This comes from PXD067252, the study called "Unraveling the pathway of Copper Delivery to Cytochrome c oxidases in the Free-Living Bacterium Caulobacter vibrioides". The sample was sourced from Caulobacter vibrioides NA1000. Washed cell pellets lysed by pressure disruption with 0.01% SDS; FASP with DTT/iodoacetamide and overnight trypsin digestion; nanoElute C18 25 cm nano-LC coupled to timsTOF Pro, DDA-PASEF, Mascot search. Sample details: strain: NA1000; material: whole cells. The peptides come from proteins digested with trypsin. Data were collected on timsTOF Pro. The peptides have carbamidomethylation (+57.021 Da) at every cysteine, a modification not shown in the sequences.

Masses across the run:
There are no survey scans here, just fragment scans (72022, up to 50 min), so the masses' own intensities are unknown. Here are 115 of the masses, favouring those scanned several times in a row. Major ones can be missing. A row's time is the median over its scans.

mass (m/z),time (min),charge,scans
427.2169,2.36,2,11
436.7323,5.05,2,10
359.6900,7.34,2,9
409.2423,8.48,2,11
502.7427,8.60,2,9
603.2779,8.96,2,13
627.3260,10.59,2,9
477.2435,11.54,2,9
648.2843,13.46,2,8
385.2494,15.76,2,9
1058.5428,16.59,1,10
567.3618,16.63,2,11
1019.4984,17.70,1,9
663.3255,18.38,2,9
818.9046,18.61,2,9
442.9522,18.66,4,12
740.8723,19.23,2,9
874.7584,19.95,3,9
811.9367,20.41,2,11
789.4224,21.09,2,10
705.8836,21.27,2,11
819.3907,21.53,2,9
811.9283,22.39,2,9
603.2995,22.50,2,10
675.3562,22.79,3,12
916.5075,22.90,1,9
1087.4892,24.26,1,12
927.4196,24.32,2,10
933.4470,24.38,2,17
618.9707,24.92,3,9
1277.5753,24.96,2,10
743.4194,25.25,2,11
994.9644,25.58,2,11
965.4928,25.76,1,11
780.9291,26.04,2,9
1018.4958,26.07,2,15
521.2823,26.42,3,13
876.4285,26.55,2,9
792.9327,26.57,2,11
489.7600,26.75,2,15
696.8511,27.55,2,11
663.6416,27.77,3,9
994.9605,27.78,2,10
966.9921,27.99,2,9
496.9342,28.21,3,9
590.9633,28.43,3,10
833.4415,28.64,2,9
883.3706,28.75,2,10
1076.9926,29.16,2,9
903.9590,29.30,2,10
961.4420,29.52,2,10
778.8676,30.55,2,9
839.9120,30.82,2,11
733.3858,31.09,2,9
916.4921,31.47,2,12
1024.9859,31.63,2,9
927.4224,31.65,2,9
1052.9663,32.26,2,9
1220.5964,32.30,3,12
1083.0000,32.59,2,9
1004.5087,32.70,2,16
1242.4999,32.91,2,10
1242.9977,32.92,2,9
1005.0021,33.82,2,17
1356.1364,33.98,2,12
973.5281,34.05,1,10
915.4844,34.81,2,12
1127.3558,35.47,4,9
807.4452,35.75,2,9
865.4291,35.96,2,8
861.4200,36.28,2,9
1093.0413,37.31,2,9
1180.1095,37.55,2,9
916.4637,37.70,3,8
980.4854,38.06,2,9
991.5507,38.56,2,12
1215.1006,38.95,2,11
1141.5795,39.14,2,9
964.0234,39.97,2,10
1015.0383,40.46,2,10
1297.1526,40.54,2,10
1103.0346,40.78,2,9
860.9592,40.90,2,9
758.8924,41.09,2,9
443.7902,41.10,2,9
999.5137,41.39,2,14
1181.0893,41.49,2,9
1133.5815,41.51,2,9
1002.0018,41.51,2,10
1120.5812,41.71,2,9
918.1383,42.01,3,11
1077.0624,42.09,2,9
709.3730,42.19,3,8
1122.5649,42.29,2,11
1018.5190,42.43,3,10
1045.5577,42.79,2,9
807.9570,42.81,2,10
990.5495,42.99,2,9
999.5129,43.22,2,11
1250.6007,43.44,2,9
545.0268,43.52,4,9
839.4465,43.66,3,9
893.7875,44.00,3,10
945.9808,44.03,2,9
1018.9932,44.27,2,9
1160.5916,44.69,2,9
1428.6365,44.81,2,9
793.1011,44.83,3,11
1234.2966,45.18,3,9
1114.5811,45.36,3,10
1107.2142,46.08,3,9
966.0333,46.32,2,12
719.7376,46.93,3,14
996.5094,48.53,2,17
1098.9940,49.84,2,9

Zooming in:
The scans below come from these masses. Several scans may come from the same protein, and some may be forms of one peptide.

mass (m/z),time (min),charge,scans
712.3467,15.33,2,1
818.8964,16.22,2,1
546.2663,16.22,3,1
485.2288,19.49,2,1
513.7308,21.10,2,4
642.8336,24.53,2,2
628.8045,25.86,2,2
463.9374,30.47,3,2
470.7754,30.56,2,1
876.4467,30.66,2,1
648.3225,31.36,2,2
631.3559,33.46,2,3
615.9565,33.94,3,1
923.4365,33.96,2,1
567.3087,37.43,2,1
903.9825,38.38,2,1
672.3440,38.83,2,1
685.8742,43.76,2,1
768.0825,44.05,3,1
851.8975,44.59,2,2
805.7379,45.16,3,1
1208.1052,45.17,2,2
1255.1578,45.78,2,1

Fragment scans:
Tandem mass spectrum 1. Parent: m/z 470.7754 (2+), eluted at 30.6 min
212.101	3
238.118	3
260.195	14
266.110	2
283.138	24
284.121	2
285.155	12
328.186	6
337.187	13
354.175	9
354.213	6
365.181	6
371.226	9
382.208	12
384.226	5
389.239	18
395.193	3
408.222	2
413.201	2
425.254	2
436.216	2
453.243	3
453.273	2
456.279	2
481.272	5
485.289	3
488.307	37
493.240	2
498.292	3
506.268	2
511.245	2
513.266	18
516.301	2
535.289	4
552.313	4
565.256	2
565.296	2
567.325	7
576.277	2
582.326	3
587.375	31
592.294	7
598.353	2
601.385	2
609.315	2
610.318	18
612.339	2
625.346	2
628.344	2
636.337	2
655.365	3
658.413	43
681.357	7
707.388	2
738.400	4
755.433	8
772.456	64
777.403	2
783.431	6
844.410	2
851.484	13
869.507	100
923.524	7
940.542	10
Matched peaks:
  260.195 y2 +LK
  389.239 y3 +E
  488.307 y4 +V
  285.155 b3 +LNG
  453.243 b5 +AP
  552.313 b6 +V
  681.357 b7 +E
  371.226 y3-18
  436.216 b5-17
  535.289 b6-17
  940.542 p
Possible sequences:
1. LNGAPVELK - 0.80
Source protein: Alpha/beta hydrolase (B7Z12_02195, A0A258DFB1), if the peptide is right

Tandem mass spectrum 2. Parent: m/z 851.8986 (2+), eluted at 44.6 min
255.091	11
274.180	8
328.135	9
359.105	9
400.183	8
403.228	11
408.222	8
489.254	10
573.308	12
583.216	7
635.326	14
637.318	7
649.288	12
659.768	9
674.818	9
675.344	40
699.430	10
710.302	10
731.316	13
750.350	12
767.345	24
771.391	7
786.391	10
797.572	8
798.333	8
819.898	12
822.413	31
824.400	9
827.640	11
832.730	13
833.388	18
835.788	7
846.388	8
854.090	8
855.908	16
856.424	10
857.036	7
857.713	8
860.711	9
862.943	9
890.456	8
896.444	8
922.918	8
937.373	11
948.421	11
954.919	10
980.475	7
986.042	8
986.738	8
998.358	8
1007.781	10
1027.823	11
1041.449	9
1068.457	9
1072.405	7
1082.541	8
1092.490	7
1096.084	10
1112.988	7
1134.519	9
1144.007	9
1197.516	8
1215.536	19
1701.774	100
Matched peaks:
  403.228 y3 +VER
  675.344 y7
  822.413 y8 +F
  1068.457 y10 +DM
  1215.536 y11 +F
  710.302 y13^2+ +GM(+15.99)
  635.326 b6
  750.350 b7 +D
  1197.516 y11-18
  819.898 p-64^2+
Possible sequences:
1. GLLGM(+15.99)FDMFSGGAVER - 0.90
Source protein: Protein translocase subunit SecY (secY, A0A0H3C710)

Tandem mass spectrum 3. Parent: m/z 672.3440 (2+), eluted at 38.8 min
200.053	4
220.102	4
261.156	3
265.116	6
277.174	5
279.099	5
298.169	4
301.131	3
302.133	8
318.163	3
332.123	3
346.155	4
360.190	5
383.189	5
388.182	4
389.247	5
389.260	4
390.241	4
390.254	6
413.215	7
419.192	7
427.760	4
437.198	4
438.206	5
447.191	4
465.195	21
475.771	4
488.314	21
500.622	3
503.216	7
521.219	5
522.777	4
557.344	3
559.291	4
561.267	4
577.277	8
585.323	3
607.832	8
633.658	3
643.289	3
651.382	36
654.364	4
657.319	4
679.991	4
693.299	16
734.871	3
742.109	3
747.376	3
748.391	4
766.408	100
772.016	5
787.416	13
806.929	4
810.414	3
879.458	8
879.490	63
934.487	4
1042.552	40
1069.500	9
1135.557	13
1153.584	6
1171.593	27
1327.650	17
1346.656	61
Matched peaks:
  389.247 y3 +LTR
  488.314 y4 +V
  651.382 y5 +Y
  766.408 y6 +D
  879.490 y7 +L
  1042.552 y8 +Y
  1171.593 y9 +E
  302.133 b3 +TAE
  465.195 b4 +Y
  693.299 b6 +LD
  748.391 y6-18
  1153.584 y9-18
  447.191 b4-18
  437.198 a4
  521.219 int. EYLD
Possible sequences:
1. TAEYLDYVLTR - 0.99
Source protein: Protein translocase subunit SecY (secY, A0A0H3C710)

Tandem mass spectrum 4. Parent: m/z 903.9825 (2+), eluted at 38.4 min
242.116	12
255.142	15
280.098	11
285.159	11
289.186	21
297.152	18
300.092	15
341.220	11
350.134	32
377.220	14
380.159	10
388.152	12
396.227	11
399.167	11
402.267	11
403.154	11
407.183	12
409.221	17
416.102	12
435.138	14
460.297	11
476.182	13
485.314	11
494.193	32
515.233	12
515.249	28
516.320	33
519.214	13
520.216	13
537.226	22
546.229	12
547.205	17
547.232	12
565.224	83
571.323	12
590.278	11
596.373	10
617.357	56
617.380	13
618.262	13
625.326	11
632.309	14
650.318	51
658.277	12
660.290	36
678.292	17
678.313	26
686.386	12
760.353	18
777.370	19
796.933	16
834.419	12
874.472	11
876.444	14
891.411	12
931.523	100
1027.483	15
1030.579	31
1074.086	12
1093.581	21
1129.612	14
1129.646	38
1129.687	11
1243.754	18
Matched peaks:
  289.186 y3 +AAK
  402.267 y4 +I
  516.320 y6 +GG
  617.357 y7 +T
  931.523 y11
  1030.579 y12 +V
  1129.646 y13 +V
  494.193 b4
  565.224 b5 +A
  678.313 b6 +I
  777.370 b7 +V
  876.444 b8 +V
  476.182 b4-18
  547.205 b5-18
  660.290 b6-18
  760.353 b7-17
  537.226 a5
  650.318 a6
  350.134 int. YDA
Possible sequences:
1. NTYDAIVVGSGITGGIAAK - 0.99
Source protein: BetA-family choline dehydrogenase (CCNA_01706, A0A0H3C822)

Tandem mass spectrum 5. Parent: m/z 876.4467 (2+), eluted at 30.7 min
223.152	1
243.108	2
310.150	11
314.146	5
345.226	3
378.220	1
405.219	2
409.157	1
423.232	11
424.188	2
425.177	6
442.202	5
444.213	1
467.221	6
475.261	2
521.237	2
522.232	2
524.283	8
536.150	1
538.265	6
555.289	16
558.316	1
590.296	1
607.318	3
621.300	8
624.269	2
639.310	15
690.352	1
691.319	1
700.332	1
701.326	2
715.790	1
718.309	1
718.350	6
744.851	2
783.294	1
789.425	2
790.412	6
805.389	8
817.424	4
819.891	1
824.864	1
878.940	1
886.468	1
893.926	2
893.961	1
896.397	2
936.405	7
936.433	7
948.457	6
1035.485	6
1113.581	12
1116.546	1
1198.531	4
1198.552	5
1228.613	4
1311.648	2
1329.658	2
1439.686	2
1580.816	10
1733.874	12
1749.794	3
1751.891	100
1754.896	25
Matched peaks:
  345.226 y3 +LGR
  1113.581 y10
  1228.613 y11 +D
  1329.658 y12 +T
  790.412 y14^2+ +HL
  310.150 b3 +TAH
  423.232 b4 +L
  524.283 b5 +T
  639.310 b6 +D
  1311.648 y12-18
  817.424 y15-17^2+
  405.219 b4-18
  621.300 b6-18
  718.350 b7-18
  948.457 b9-18
  1751.891 p
  467.221 int. HLTD
Possible sequences:
1. TAHLTDPTEEQLALGR - 0.90
Source protein: BetA-family choline dehydrogenase (CCNA_01706, A0A0H3C822)
Probably mixed in: GGQAQIYVMNTDGSGVR [z=2] - b3 243.108, b4 314.146, b5 442.202, y5 475.261, b6 555.289, y10 1035.485, y11 1198.552, y13 1439.686

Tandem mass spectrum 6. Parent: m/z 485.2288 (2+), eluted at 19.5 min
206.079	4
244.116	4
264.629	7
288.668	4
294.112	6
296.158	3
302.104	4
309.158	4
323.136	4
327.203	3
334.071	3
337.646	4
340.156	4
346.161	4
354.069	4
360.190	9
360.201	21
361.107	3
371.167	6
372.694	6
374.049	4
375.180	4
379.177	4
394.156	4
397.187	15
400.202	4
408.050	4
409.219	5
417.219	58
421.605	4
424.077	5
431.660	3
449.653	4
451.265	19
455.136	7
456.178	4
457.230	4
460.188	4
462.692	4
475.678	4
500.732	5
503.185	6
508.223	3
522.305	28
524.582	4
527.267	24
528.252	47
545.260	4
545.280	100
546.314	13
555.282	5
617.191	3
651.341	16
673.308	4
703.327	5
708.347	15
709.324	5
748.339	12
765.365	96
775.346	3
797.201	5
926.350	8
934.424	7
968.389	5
Matched peaks:
  360.201 y4
  417.219 y5 +G
  545.280 y6 +Q
  708.347 y7 +Y
  765.365 y8 +G
  400.202 y5-17
  528.252 y6-17
  264.629 y6-17^2+
  346.161 y7-17^2+
  748.339 y8-17
Possible sequences:
1. GFGYQGGAGR - 0.99
Source protein: BetA-family choline dehydrogenase (CCNA_01706, A0A0H3C822)

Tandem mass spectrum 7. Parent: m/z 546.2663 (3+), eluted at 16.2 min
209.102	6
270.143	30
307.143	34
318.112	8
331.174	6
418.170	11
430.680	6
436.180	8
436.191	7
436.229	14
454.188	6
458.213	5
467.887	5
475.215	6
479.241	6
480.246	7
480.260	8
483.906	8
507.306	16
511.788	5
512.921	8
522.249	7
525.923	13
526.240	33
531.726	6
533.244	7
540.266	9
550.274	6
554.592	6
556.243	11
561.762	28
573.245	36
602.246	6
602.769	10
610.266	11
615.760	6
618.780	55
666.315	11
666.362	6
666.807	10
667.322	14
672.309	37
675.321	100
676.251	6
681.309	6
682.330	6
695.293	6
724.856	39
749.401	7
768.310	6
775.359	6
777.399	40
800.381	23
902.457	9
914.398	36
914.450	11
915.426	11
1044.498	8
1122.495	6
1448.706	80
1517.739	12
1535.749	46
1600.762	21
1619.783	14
Matched peaks:
  307.143 y2 +CK
  436.191 y3 +E
  573.245 y4 +H
  672.309 y5 +V
  800.381 y6 +Q
  914.398 y7 +N
  526.240 y8^2+ +H
  1122.495 y9 +A
  561.762 y9^2+
  618.780 y10^2+ +N
  675.321 y11^2+ +L
  1448.706 y12 +V
  724.856 y12^2+
  1535.749 y13 +S
  418.170 y3-18
  610.266 y10-17^2+
  666.315 y11-18^2+
  666.807 y11-17^2+
  1517.739 y13-18
  270.143 b3-18
  540.266 p-18^3+
  209.102 int. AH
  436.229 int. LNAH
Possible sequences:
1. TSVLNAHNQVHECK - 0.99
Source protein: BetA-family choline dehydrogenase (CCNA_01706, A0A0H3C822)

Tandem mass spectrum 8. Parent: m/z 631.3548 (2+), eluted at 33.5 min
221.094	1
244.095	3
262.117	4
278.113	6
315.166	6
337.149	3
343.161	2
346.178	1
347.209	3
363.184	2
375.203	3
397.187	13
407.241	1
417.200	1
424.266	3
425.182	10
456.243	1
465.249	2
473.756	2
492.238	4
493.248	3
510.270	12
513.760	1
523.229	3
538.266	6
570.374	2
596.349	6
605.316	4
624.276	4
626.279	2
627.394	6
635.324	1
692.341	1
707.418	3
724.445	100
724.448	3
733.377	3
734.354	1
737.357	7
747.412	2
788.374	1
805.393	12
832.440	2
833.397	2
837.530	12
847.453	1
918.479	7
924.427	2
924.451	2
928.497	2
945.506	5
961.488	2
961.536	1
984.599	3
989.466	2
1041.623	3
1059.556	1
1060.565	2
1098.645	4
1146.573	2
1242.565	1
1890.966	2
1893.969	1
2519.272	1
Matched peaks:
  570.374 y5
  627.394 y6 +G
  724.445 y7 +P
  837.530 y8 +L
  984.599 y9 +F
  1041.623 y10 +G
  1098.645 y11 +G
  221.094 b2 +YG
  278.113 b3 +G
  425.182 b4 +F
  538.266 b5 +L
  635.324 b6 +P
  692.341 b7 +G
  707.418 y7-17
  397.187 a4
  510.270 a5
  262.117 int. GGF
  375.203 int. GGFL
  424.266 int. PGIR
Possible sequences:
1. YGGFLPGIRPGK - 0.99
Source protein: Protein translocase subunit SecY (secY, A0A0H3C710)
Probably mixed in: HYKGEAFVEVASLDEAK [z=3] - y7 733.377, y8 832.440, b7 833.397, y9 961.488

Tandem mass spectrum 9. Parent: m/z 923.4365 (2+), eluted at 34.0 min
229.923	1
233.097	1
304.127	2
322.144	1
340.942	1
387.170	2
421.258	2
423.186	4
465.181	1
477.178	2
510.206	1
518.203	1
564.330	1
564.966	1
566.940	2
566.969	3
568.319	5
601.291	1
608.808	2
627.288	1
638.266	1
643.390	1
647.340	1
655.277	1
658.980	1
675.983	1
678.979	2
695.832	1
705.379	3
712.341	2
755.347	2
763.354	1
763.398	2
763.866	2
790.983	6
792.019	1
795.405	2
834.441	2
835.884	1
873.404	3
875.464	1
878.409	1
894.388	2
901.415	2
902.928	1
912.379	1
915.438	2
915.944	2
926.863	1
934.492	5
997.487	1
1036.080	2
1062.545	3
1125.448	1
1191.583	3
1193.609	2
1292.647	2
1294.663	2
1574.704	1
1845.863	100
Matched peaks:
  421.258 y3 +FVR
  568.319 y4 +F
  705.379 y5 +H
  934.492 y7 +TQ
  1062.545 y8 +Q
  1191.583 y9 +E
  1292.647 y10 +T
  712.341 y11^2+ +M
  322.144 b3 +TGY
  423.186 b4 +T
  655.277 b6 +MT
  912.379 b8 +EQ
  835.884 y13-17^2+
  304.127 b3-18
  1845.863 p
Possible sequences:
1. TGYTMTEQTQHFFVR - 0.99
Source protein: BetA-family choline dehydrogenase (CCNA_01706, A0A0H3C822)

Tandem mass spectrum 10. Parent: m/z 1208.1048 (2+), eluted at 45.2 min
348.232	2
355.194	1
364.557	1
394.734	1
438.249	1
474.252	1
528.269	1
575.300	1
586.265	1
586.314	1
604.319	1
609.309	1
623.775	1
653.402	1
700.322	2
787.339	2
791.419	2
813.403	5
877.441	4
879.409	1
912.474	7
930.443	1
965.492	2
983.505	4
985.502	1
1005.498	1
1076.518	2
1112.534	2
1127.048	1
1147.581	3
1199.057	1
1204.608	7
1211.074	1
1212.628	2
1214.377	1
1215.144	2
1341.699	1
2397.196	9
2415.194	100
Matched peaks:
  604.319 y6
  877.441 y8 +SW
  1005.498 y9 +Q
  1076.518 y10 +A
  1147.581 y11 +A
  1204.608 y12 +G
  700.322 b7
  813.403 b8 +L
  912.474 b9 +V
  983.505 b10 +A
  1112.534 b11 +E
  586.314 y6-18
  965.492 b10-18
  2415.194 p
Possible sequences:
1. SPLSADELVAEVGAAQSWGEATVK - 0.90
Source protein: Beta-lactamase repressor (CCNA_01578, A0A0H3C9S9)

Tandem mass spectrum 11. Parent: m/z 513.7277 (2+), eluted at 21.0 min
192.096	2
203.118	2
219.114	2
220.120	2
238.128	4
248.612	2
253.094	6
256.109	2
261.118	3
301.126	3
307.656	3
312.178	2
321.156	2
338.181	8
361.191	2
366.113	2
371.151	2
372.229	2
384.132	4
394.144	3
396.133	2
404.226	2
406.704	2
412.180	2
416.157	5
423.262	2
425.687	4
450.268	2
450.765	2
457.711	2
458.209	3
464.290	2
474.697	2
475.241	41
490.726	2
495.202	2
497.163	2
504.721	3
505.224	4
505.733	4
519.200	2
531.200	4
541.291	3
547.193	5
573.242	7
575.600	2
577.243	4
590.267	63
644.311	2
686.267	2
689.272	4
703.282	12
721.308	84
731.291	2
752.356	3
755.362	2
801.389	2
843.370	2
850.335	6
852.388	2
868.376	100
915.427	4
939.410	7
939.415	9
Matched peaks:
  338.181 y2 +YR
  475.241 y3 +H
  590.267 y4 +D
  721.308 y5 +M
  868.376 y6 +F
  939.415 y7 +A
  689.272 b6
  321.156 y2-17
  458.209 y3-17
  573.242 y4-17
  425.687 y6-18^2+
  504.721 p-18^2+
  219.114 int. AF
  253.094 int. DH
  384.132 int. MDH
  394.144 int. FMD
  416.157 int. DHY
  531.200 int. FMDH
  547.193 int. MDHY
  505.224 p-18^2+ M+1
Possible sequences:
1. SAFMDHYR - 0.99
Source protein: Type IV secretory pathway, VirB6 channel protein (CCNA_02502, A0A0H3CAU1)

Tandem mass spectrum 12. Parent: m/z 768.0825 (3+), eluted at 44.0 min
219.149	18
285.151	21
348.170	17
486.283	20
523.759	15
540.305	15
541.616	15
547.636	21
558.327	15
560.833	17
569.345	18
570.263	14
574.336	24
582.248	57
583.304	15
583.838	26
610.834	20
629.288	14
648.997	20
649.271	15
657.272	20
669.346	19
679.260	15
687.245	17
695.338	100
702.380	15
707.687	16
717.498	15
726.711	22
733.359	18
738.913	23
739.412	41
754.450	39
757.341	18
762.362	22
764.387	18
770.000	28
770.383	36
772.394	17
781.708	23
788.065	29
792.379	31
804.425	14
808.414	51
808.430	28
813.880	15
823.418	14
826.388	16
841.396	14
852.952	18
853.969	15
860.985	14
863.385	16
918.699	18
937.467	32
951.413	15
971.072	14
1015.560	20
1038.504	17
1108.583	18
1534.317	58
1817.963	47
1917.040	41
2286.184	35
Matched peaks:
  582.248 y4
  695.338 y5 +I
  348.170 y5^2+
  808.414 y6 +L
  937.467 y7 +E
  1038.504 y8 +T
  669.346 y11^2+ +SIV
  852.952 y14^2+ +RPN
  1817.963 y15 +I
  1917.040 y16 +V
  1015.560 y17^2+ +L
  754.450 b7
  860.985 b16^2+
  574.336 b11-18^2+
  738.913 b14-18^2+
  739.412 b14-18^2+ M+1
Possible sequences:
1. TGNLVIRPNSIVTELIYDER - 0.99
Source protein: BetA-family choline dehydrogenase (CCNA_01706, A0A0H3C822)

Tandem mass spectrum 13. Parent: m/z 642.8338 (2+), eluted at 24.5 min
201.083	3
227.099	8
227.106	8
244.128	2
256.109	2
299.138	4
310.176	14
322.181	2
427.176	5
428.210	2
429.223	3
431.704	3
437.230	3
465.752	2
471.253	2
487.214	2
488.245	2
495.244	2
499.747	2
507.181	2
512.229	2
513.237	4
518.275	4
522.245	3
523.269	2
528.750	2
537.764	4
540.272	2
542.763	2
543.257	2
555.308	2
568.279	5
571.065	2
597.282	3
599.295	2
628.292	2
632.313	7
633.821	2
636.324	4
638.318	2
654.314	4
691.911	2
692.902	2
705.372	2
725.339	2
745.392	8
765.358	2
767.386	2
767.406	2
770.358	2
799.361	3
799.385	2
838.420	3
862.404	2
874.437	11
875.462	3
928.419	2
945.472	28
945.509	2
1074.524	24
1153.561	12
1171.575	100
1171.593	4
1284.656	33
Matched peaks:
  310.176 y2 +YK
  518.275 y4 +AH
  632.313 y5 +N
  745.392 y6 +L
  874.437 y7 +E
  945.472 y8 +A
  1074.524 y9 +E
  537.764 y9^2+
  1171.575 y10 +P
  540.272 b5
  767.386 b7 +LN
  838.420 b8 +A
  488.245 b9^2+ +H
  429.223 y3-18
  528.750 y9-18^2+
  1153.561 y10-18
  322.181 b3-18
  633.821 p-18^2+
  1284.656 p
  428.210 int. AELN
Possible sequences:
1. LPEAELNAHYK - 0.99
Source protein: BetA-family choline dehydrogenase (CCNA_01706, A0A0H3C822)

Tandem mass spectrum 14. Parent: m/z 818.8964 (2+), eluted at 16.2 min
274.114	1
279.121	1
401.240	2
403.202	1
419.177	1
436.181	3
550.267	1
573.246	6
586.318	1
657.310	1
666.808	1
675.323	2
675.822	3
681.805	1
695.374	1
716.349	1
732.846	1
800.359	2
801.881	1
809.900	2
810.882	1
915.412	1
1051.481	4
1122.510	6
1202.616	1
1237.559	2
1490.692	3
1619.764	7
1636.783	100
The same neutral mass as scan 7, at another charge and at about the same time. The peaks in common include that scan's y3, y4, y9 and y11^2+.
Matched peaks:
  436.181 y3 +ECK
  573.246 y4 +H
  800.359 y6 +QV
  1051.481 y8 +HN
  1122.510 y9 +A
  675.323 y11^2+ +LN
  401.240 b4
  586.318 b6 +NA
  1490.692 b13
  666.808 y11-17^2+
  716.349 y12-17^2+
  657.310 b12-17^2+
  809.900 p-18^2+
  1636.783 p
  675.822 y11^2+ M+1
Possible sequences:
1. TSVLNAHNQVHECK - 0.99
Source protein: BetA-family choline dehydrogenase (CCNA_01706, A0A0H3C822)

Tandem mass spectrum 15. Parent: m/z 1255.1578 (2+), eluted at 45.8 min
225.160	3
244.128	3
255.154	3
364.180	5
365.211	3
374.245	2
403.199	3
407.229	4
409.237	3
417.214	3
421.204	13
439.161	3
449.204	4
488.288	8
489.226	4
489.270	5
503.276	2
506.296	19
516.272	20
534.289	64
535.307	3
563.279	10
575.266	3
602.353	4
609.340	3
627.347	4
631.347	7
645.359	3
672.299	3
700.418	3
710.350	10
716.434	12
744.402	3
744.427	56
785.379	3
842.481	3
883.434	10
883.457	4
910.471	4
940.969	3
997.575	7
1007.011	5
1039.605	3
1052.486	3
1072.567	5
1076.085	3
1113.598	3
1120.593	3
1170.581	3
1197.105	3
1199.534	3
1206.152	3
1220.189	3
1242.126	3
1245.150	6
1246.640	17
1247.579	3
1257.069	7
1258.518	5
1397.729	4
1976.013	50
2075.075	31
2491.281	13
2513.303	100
Matched peaks:
  563.279 y5
  710.350 y6 +F
  910.471 y8 +SL
  1397.729 y13
  883.434 y17^2+
  1976.013 y19 +PI
  2075.075 y20 +V
  534.289 b5
  631.347 b6 +P
  744.427 b7 +I
  997.575 b10 +PGV
  417.214 b4-18
  516.272 b5-18
  506.296 a5
  716.434 a7
  1246.640 p-17^2+
Possible sequences:
1. LGTYVPIPGVDPTAFASLFSQNSK - 0.90
Source protein: Protein translocase subunit SecY (secY, A0A0H3C710)

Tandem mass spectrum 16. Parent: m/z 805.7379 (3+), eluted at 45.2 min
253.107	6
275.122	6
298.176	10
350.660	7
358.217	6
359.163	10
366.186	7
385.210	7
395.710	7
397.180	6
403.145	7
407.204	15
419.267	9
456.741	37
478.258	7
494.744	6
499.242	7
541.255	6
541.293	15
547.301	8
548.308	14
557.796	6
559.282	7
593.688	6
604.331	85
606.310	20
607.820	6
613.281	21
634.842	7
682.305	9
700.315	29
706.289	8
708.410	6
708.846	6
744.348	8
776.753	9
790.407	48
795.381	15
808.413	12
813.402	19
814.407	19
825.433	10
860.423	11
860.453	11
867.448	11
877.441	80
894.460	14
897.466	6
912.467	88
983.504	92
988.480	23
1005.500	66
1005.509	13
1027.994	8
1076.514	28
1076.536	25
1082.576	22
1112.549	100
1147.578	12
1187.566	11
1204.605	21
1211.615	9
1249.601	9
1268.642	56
The same neutral mass as scan 10, in a different charge state and at about the same time. Recurring here: scan 10's b10, b11, y6, y8, y9, y10, y11 and y12.
Matched peaks:
  604.331 y6
  790.407 y7 +W
  395.710 y7^2+
  877.441 y8 +S
  1005.500 y9 +Q
  1076.536 y10 +A
  1147.578 y11 +A
  1204.605 y12 +G
  298.176 b3 +SPL
  385.210 b4 +S
  700.315 b7 +ADE
  813.402 b8 +L
  912.467 b9 +V
  983.504 b10 +A
  1112.549 b11 +E
  1211.615 b12 +V
  1268.642 b13 +G
  860.423 y8-17
  988.480 y9-17
  494.744 y9-17^2+
  1187.566 y12-17
  682.305 b7-18
  795.381 b8-18
  894.460 b9-18
  403.145 int. SADE
  613.281 int. PLSADE
  814.407 b8 M+1
Possible sequences:
1. SPLSADELVAEVGAAQSWGEATVK - 0.99
Source protein: Beta-lactamase repressor (CCNA_01578, A0A0H3C9S9)

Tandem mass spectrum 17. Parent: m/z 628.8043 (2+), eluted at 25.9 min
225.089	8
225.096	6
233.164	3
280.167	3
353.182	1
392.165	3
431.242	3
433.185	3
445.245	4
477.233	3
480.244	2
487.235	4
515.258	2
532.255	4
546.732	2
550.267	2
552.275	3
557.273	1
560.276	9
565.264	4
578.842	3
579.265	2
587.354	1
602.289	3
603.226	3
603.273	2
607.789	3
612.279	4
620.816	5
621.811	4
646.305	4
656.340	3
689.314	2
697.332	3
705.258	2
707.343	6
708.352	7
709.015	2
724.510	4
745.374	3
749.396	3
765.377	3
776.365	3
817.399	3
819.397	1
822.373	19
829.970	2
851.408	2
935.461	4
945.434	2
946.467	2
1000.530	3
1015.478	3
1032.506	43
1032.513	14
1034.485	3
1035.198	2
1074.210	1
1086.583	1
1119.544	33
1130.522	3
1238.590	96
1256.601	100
Matched peaks:
  431.242 y4
  560.276 y5 +E
  707.343 y6 +F
  822.373 y7 +D
  935.461 y8 +I
  1032.513 y9 +P
  1119.544 y10 +S
  225.096 b2 +HS
  550.267 b5 +PID
  697.332 b6 +F
  1015.478 y9-17
  532.255 b5-18
  1256.601 p
Possible sequences:
1. HSPIDFEANAR - 0.99
Source protein: BetA-family choline dehydrogenase (CCNA_01706, A0A0H3C822)

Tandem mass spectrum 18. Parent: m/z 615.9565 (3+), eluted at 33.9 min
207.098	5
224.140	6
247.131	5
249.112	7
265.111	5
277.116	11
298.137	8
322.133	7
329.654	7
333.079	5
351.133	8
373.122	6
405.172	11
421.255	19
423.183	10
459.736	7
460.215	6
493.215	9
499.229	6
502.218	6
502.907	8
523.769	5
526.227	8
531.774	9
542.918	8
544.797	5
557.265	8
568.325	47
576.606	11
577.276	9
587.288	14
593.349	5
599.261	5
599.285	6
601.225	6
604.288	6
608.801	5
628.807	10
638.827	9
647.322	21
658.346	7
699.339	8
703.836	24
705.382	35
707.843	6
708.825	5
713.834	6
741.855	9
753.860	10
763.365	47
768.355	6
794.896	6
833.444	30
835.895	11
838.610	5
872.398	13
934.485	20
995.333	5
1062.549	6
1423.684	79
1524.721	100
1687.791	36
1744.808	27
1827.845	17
Same neutral mass as scan 9, in a different charge state and at about the same time. Shared peaks include scan 9's b4, y3, y4, y5, y7 and y8.
Matched peaks:
  421.255 y3 +FVR
  568.325 y4 +F
  705.382 y5 +H
  833.444 y6 +Q
  934.485 y7 +T
  1062.549 y8 +Q
  531.774 y8^2+
  1423.684 y11 +MTE
  1524.721 y12 +T
  1687.791 y13 +Y
  1744.808 y14 +G
  423.183 b4
  587.288 y9-18^2+
  703.836 y11-17^2+
  753.860 y12-18^2+
  835.895 y13-17^2+
  405.172 b4-18
Possible sequences:
1. TGYTMTEQTQHFFVR - 0.99
Source protein: BetA-family choline dehydrogenase (CCNA_01706, A0A0H3C822)

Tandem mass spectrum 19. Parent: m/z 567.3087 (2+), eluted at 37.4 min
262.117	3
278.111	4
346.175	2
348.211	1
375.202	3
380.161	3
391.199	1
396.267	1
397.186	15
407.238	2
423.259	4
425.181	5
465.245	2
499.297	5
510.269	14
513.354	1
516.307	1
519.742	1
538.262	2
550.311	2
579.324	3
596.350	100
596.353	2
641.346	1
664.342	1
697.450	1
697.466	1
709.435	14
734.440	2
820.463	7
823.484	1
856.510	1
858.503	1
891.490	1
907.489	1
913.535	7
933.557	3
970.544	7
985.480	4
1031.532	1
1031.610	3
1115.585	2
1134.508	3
Relative to scan 8, the neutral mass is about 128.09 Da lighter. The peaks in common include that scan's b3, b4 and b5. Shifted by that mass: scan 8's y6 to 499.297 (y5 here), y7 to 596.353 (y6 here), y8 to 709.435 (y7 here), y9 to 856.510 (y8 here), y10 to 913.535 (y9 here).
Matched peaks:
  499.297 y5
  596.353 y6 +P
  709.435 y7 +L
  856.510 y8 +F
  913.535 y9 +G
  970.544 y10 +G
  278.111 b3 +YGG
  425.181 b4 +F
  538.262 b5 +L
  579.324 y6-17
  397.186 a4
  510.269 a5
  262.117 int. GGF
  375.202 int. GGFL
Possible sequences:
1. YGGFLPGIRPG - 0.99
Source protein: Protein translocase subunit SecY (secY, A0A0H3C710)

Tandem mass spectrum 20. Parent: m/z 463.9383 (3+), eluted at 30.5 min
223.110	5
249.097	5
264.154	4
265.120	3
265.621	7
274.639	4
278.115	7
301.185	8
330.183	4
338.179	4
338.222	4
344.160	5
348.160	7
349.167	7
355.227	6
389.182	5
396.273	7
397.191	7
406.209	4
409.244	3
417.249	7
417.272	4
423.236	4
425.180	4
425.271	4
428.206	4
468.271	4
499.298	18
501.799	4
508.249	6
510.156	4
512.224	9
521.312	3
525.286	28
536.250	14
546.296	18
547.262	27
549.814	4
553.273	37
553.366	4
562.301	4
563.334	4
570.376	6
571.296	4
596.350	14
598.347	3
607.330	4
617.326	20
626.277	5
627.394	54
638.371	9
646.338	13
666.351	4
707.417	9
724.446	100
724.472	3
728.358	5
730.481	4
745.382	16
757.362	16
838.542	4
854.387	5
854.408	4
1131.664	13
Compared with scan 8, this peptide measures about 128.10 Da heavier. The peaks in common include that scan's y5, y6 and y7. Shifted by that mass: scan 8's b3 to 406.209 (b4 here), b4 to 553.273 (b5 here), b5 to 666.351 (b6 here).
Matched peaks:
  301.185 y3 +PGK
  570.376 y5 +IR
  627.394 y6 +G
  724.446 y7 +P
  521.312 y10^2+ +GFL
  549.814 y11^2+ +G
  406.209 b4
  553.273 b5 +F
  666.351 b6 +L
  707.417 y7-17
  389.182 b4-17
  536.250 b5-17
  278.115 int. YGG
  425.180 int. YGGF
Possible sequences:
1. KYGGFLPGIRPGK - 0.99
Source protein: Protein translocase subunit SecY (secY, A0A0H3C710)

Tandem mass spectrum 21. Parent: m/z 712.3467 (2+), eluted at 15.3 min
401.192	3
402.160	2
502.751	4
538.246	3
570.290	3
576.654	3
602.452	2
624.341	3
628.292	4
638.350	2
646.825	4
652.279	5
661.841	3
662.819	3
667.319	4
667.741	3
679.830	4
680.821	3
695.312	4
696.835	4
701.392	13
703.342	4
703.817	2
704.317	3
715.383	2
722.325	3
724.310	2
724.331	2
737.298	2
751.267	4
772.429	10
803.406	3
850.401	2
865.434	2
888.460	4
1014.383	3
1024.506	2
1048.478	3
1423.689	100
Matched peaks:
  701.392 y7
  772.429 y8 +A
  1024.506 y10 +HD
  662.819 y13^2+ +AND
  652.279 b6
  703.342 p-18^2+
  1423.689 p
Possible sequences:
1. VANDHDAPVTSAAR - 0.90
Source protein: Uncharacterized protein (CCNA_01779, A0A0H3C8T3)

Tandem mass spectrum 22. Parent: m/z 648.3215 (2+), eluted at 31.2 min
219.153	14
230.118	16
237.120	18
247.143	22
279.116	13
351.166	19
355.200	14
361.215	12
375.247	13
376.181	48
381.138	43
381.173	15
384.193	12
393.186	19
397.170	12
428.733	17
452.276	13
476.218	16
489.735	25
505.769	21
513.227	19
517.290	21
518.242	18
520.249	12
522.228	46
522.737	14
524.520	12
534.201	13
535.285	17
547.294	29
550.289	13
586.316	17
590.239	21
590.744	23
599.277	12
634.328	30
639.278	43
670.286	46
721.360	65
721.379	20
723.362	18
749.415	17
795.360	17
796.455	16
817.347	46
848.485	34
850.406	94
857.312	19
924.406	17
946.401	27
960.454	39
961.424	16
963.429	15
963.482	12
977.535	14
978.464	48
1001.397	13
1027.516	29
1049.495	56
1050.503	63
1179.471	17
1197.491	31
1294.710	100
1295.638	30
Matched peaks:
  361.215 y3 +SVR
  547.294 y4 +W
  634.328 y5 +S
  721.360 y6 +S
  850.406 y7 +E
  978.464 y8 +Q
  489.735 y8^2+
  1049.495 y9 +A
  247.143 b2 +VF
  960.454 y8-18
  961.424 y8-17
  1295.638 p
  1050.503 y9 M+1
Possible sequences:
1. VFAQESSWSVR - 0.99
Source protein: Uncharacterized protein (CCNA_01779, A0A0H3C8T3)

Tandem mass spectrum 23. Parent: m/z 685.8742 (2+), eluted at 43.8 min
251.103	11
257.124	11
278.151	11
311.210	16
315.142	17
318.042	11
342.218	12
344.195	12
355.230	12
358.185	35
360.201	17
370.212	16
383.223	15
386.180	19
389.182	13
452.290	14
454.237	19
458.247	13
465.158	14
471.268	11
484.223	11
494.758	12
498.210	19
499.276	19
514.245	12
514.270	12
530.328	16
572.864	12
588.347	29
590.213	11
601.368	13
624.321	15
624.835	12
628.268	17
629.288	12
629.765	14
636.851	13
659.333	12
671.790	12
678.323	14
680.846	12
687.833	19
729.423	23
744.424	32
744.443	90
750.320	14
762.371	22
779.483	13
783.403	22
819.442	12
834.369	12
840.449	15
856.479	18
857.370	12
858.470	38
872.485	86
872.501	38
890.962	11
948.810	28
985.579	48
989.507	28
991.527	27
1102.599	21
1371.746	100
Matched peaks:
  588.347 y6
  744.443 y8 +GV
  872.501 y9 +Q
  985.579 y10 +L
  386.180 b4
  499.276 b5 +L
  783.403 b8 +QGV
  342.218 y3-17
  358.185 a4
Possible sequences:
1. AAGWLQGVASALAR - 0.90
Source protein: 3-carboxy-cis,cis-muconate cycloisomerase (CCNA_02493, A0A0H3CC92)

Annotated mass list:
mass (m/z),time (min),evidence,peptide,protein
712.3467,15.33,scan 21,VANDHDAPVTSAAR,Uncharacterized protein (A0A0H3C8T3)
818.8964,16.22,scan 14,TSVLNAHNQVHECK,BetA-family choline dehydrogenase (A0A0H3C822)
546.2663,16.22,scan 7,TSVLNAHNQVHECK,BetA-family choline dehydrogenase (A0A0H3C822)
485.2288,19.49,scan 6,GFGYQGGAGR,BetA-family choline dehydrogenase (A0A0H3C822)
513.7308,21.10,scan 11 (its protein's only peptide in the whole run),SAFMDHYR,"Type IV secretory pathway, VirB6 channel protein (A0A0H3CAU1) (rests on one peptide)"
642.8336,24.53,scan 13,LPEAELNAHYK,BetA-family choline dehydrogenase (A0A0H3C822)
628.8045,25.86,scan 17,HSPIDFEANAR,BetA-family choline dehydrogenase (A0A0H3C822)
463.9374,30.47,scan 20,KYGGFLPGIRPGK,secY
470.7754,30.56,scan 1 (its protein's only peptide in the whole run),LNGAPVELK (uncertain),"Alpha/beta hydrolase (A0A258DFB1), if the peptide is right (rests on one peptide)"
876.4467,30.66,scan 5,TAHLTDPTEEQLALGR,BetA-family choline dehydrogenase (A0A0H3C822)
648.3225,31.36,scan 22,VFAQESSWSVR,Uncharacterized protein (A0A0H3C8T3)
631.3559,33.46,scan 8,YGGFLPGIRPGK,secY
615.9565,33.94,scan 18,TGYTMTEQTQHFFVR,BetA-family choline dehydrogenase (A0A0H3C822)
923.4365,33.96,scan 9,TGYTMTEQTQHFFVR,BetA-family choline dehydrogenase (A0A0H3C822)
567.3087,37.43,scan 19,YGGFLPGIRPG,secY
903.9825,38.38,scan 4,NTYDAIVVGSGITGGIAAK,BetA-family choline dehydrogenase (A0A0H3C822)
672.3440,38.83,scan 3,TAEYLDYVLTR,secY
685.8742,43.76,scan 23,AAGWLQGVASALAR,"3-carboxy-cis,cis-muconate cycloisomerase (A0A0H3CC92)"
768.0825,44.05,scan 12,TGNLVIRPNSIVTELIYDER,BetA-family choline dehydrogenase (A0A0H3C822)
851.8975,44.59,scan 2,GLLGM(+15.99)FDMFSGGAVER,secY
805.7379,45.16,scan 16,SPLSADELVAEVGAAQSWGEATVK,Beta-lactamase repressor (A0A0H3C9S9)
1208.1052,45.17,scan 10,SPLSADELVAEVGAAQSWGEATVK,Beta-lactamase repressor (A0A0H3C9S9)
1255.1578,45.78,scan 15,LGTYVPIPGVDPTAFASLFSQNSK,secY

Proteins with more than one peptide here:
- Scans 2, 3, 8, 15, 19 and 20: 6 peptides of Protein translocase subunit SecY (secY, A0A0H3C710). These scans cover residues 39-78, 354-366 and 368-378 of its 451 residues.
- Scans 4, 5, 6, 7, 9, 12, 13, 14, 17 and 18: 8 peptides of BetA-family choline dehydrogenase (CCNA_01706, A0A0H3C822). These scans cover residues 12-30, 71-81, 86-100, 134-144, 217-232, 264-283, 394-403 and 524-537 of its 579 residues.
- Scans 21 and 22: 2 peptides of Uncharacterized protein (CCNA_01779, A0A0H3C8T3). These scans cover residues 27-40 and 49-59 of its 89 residues.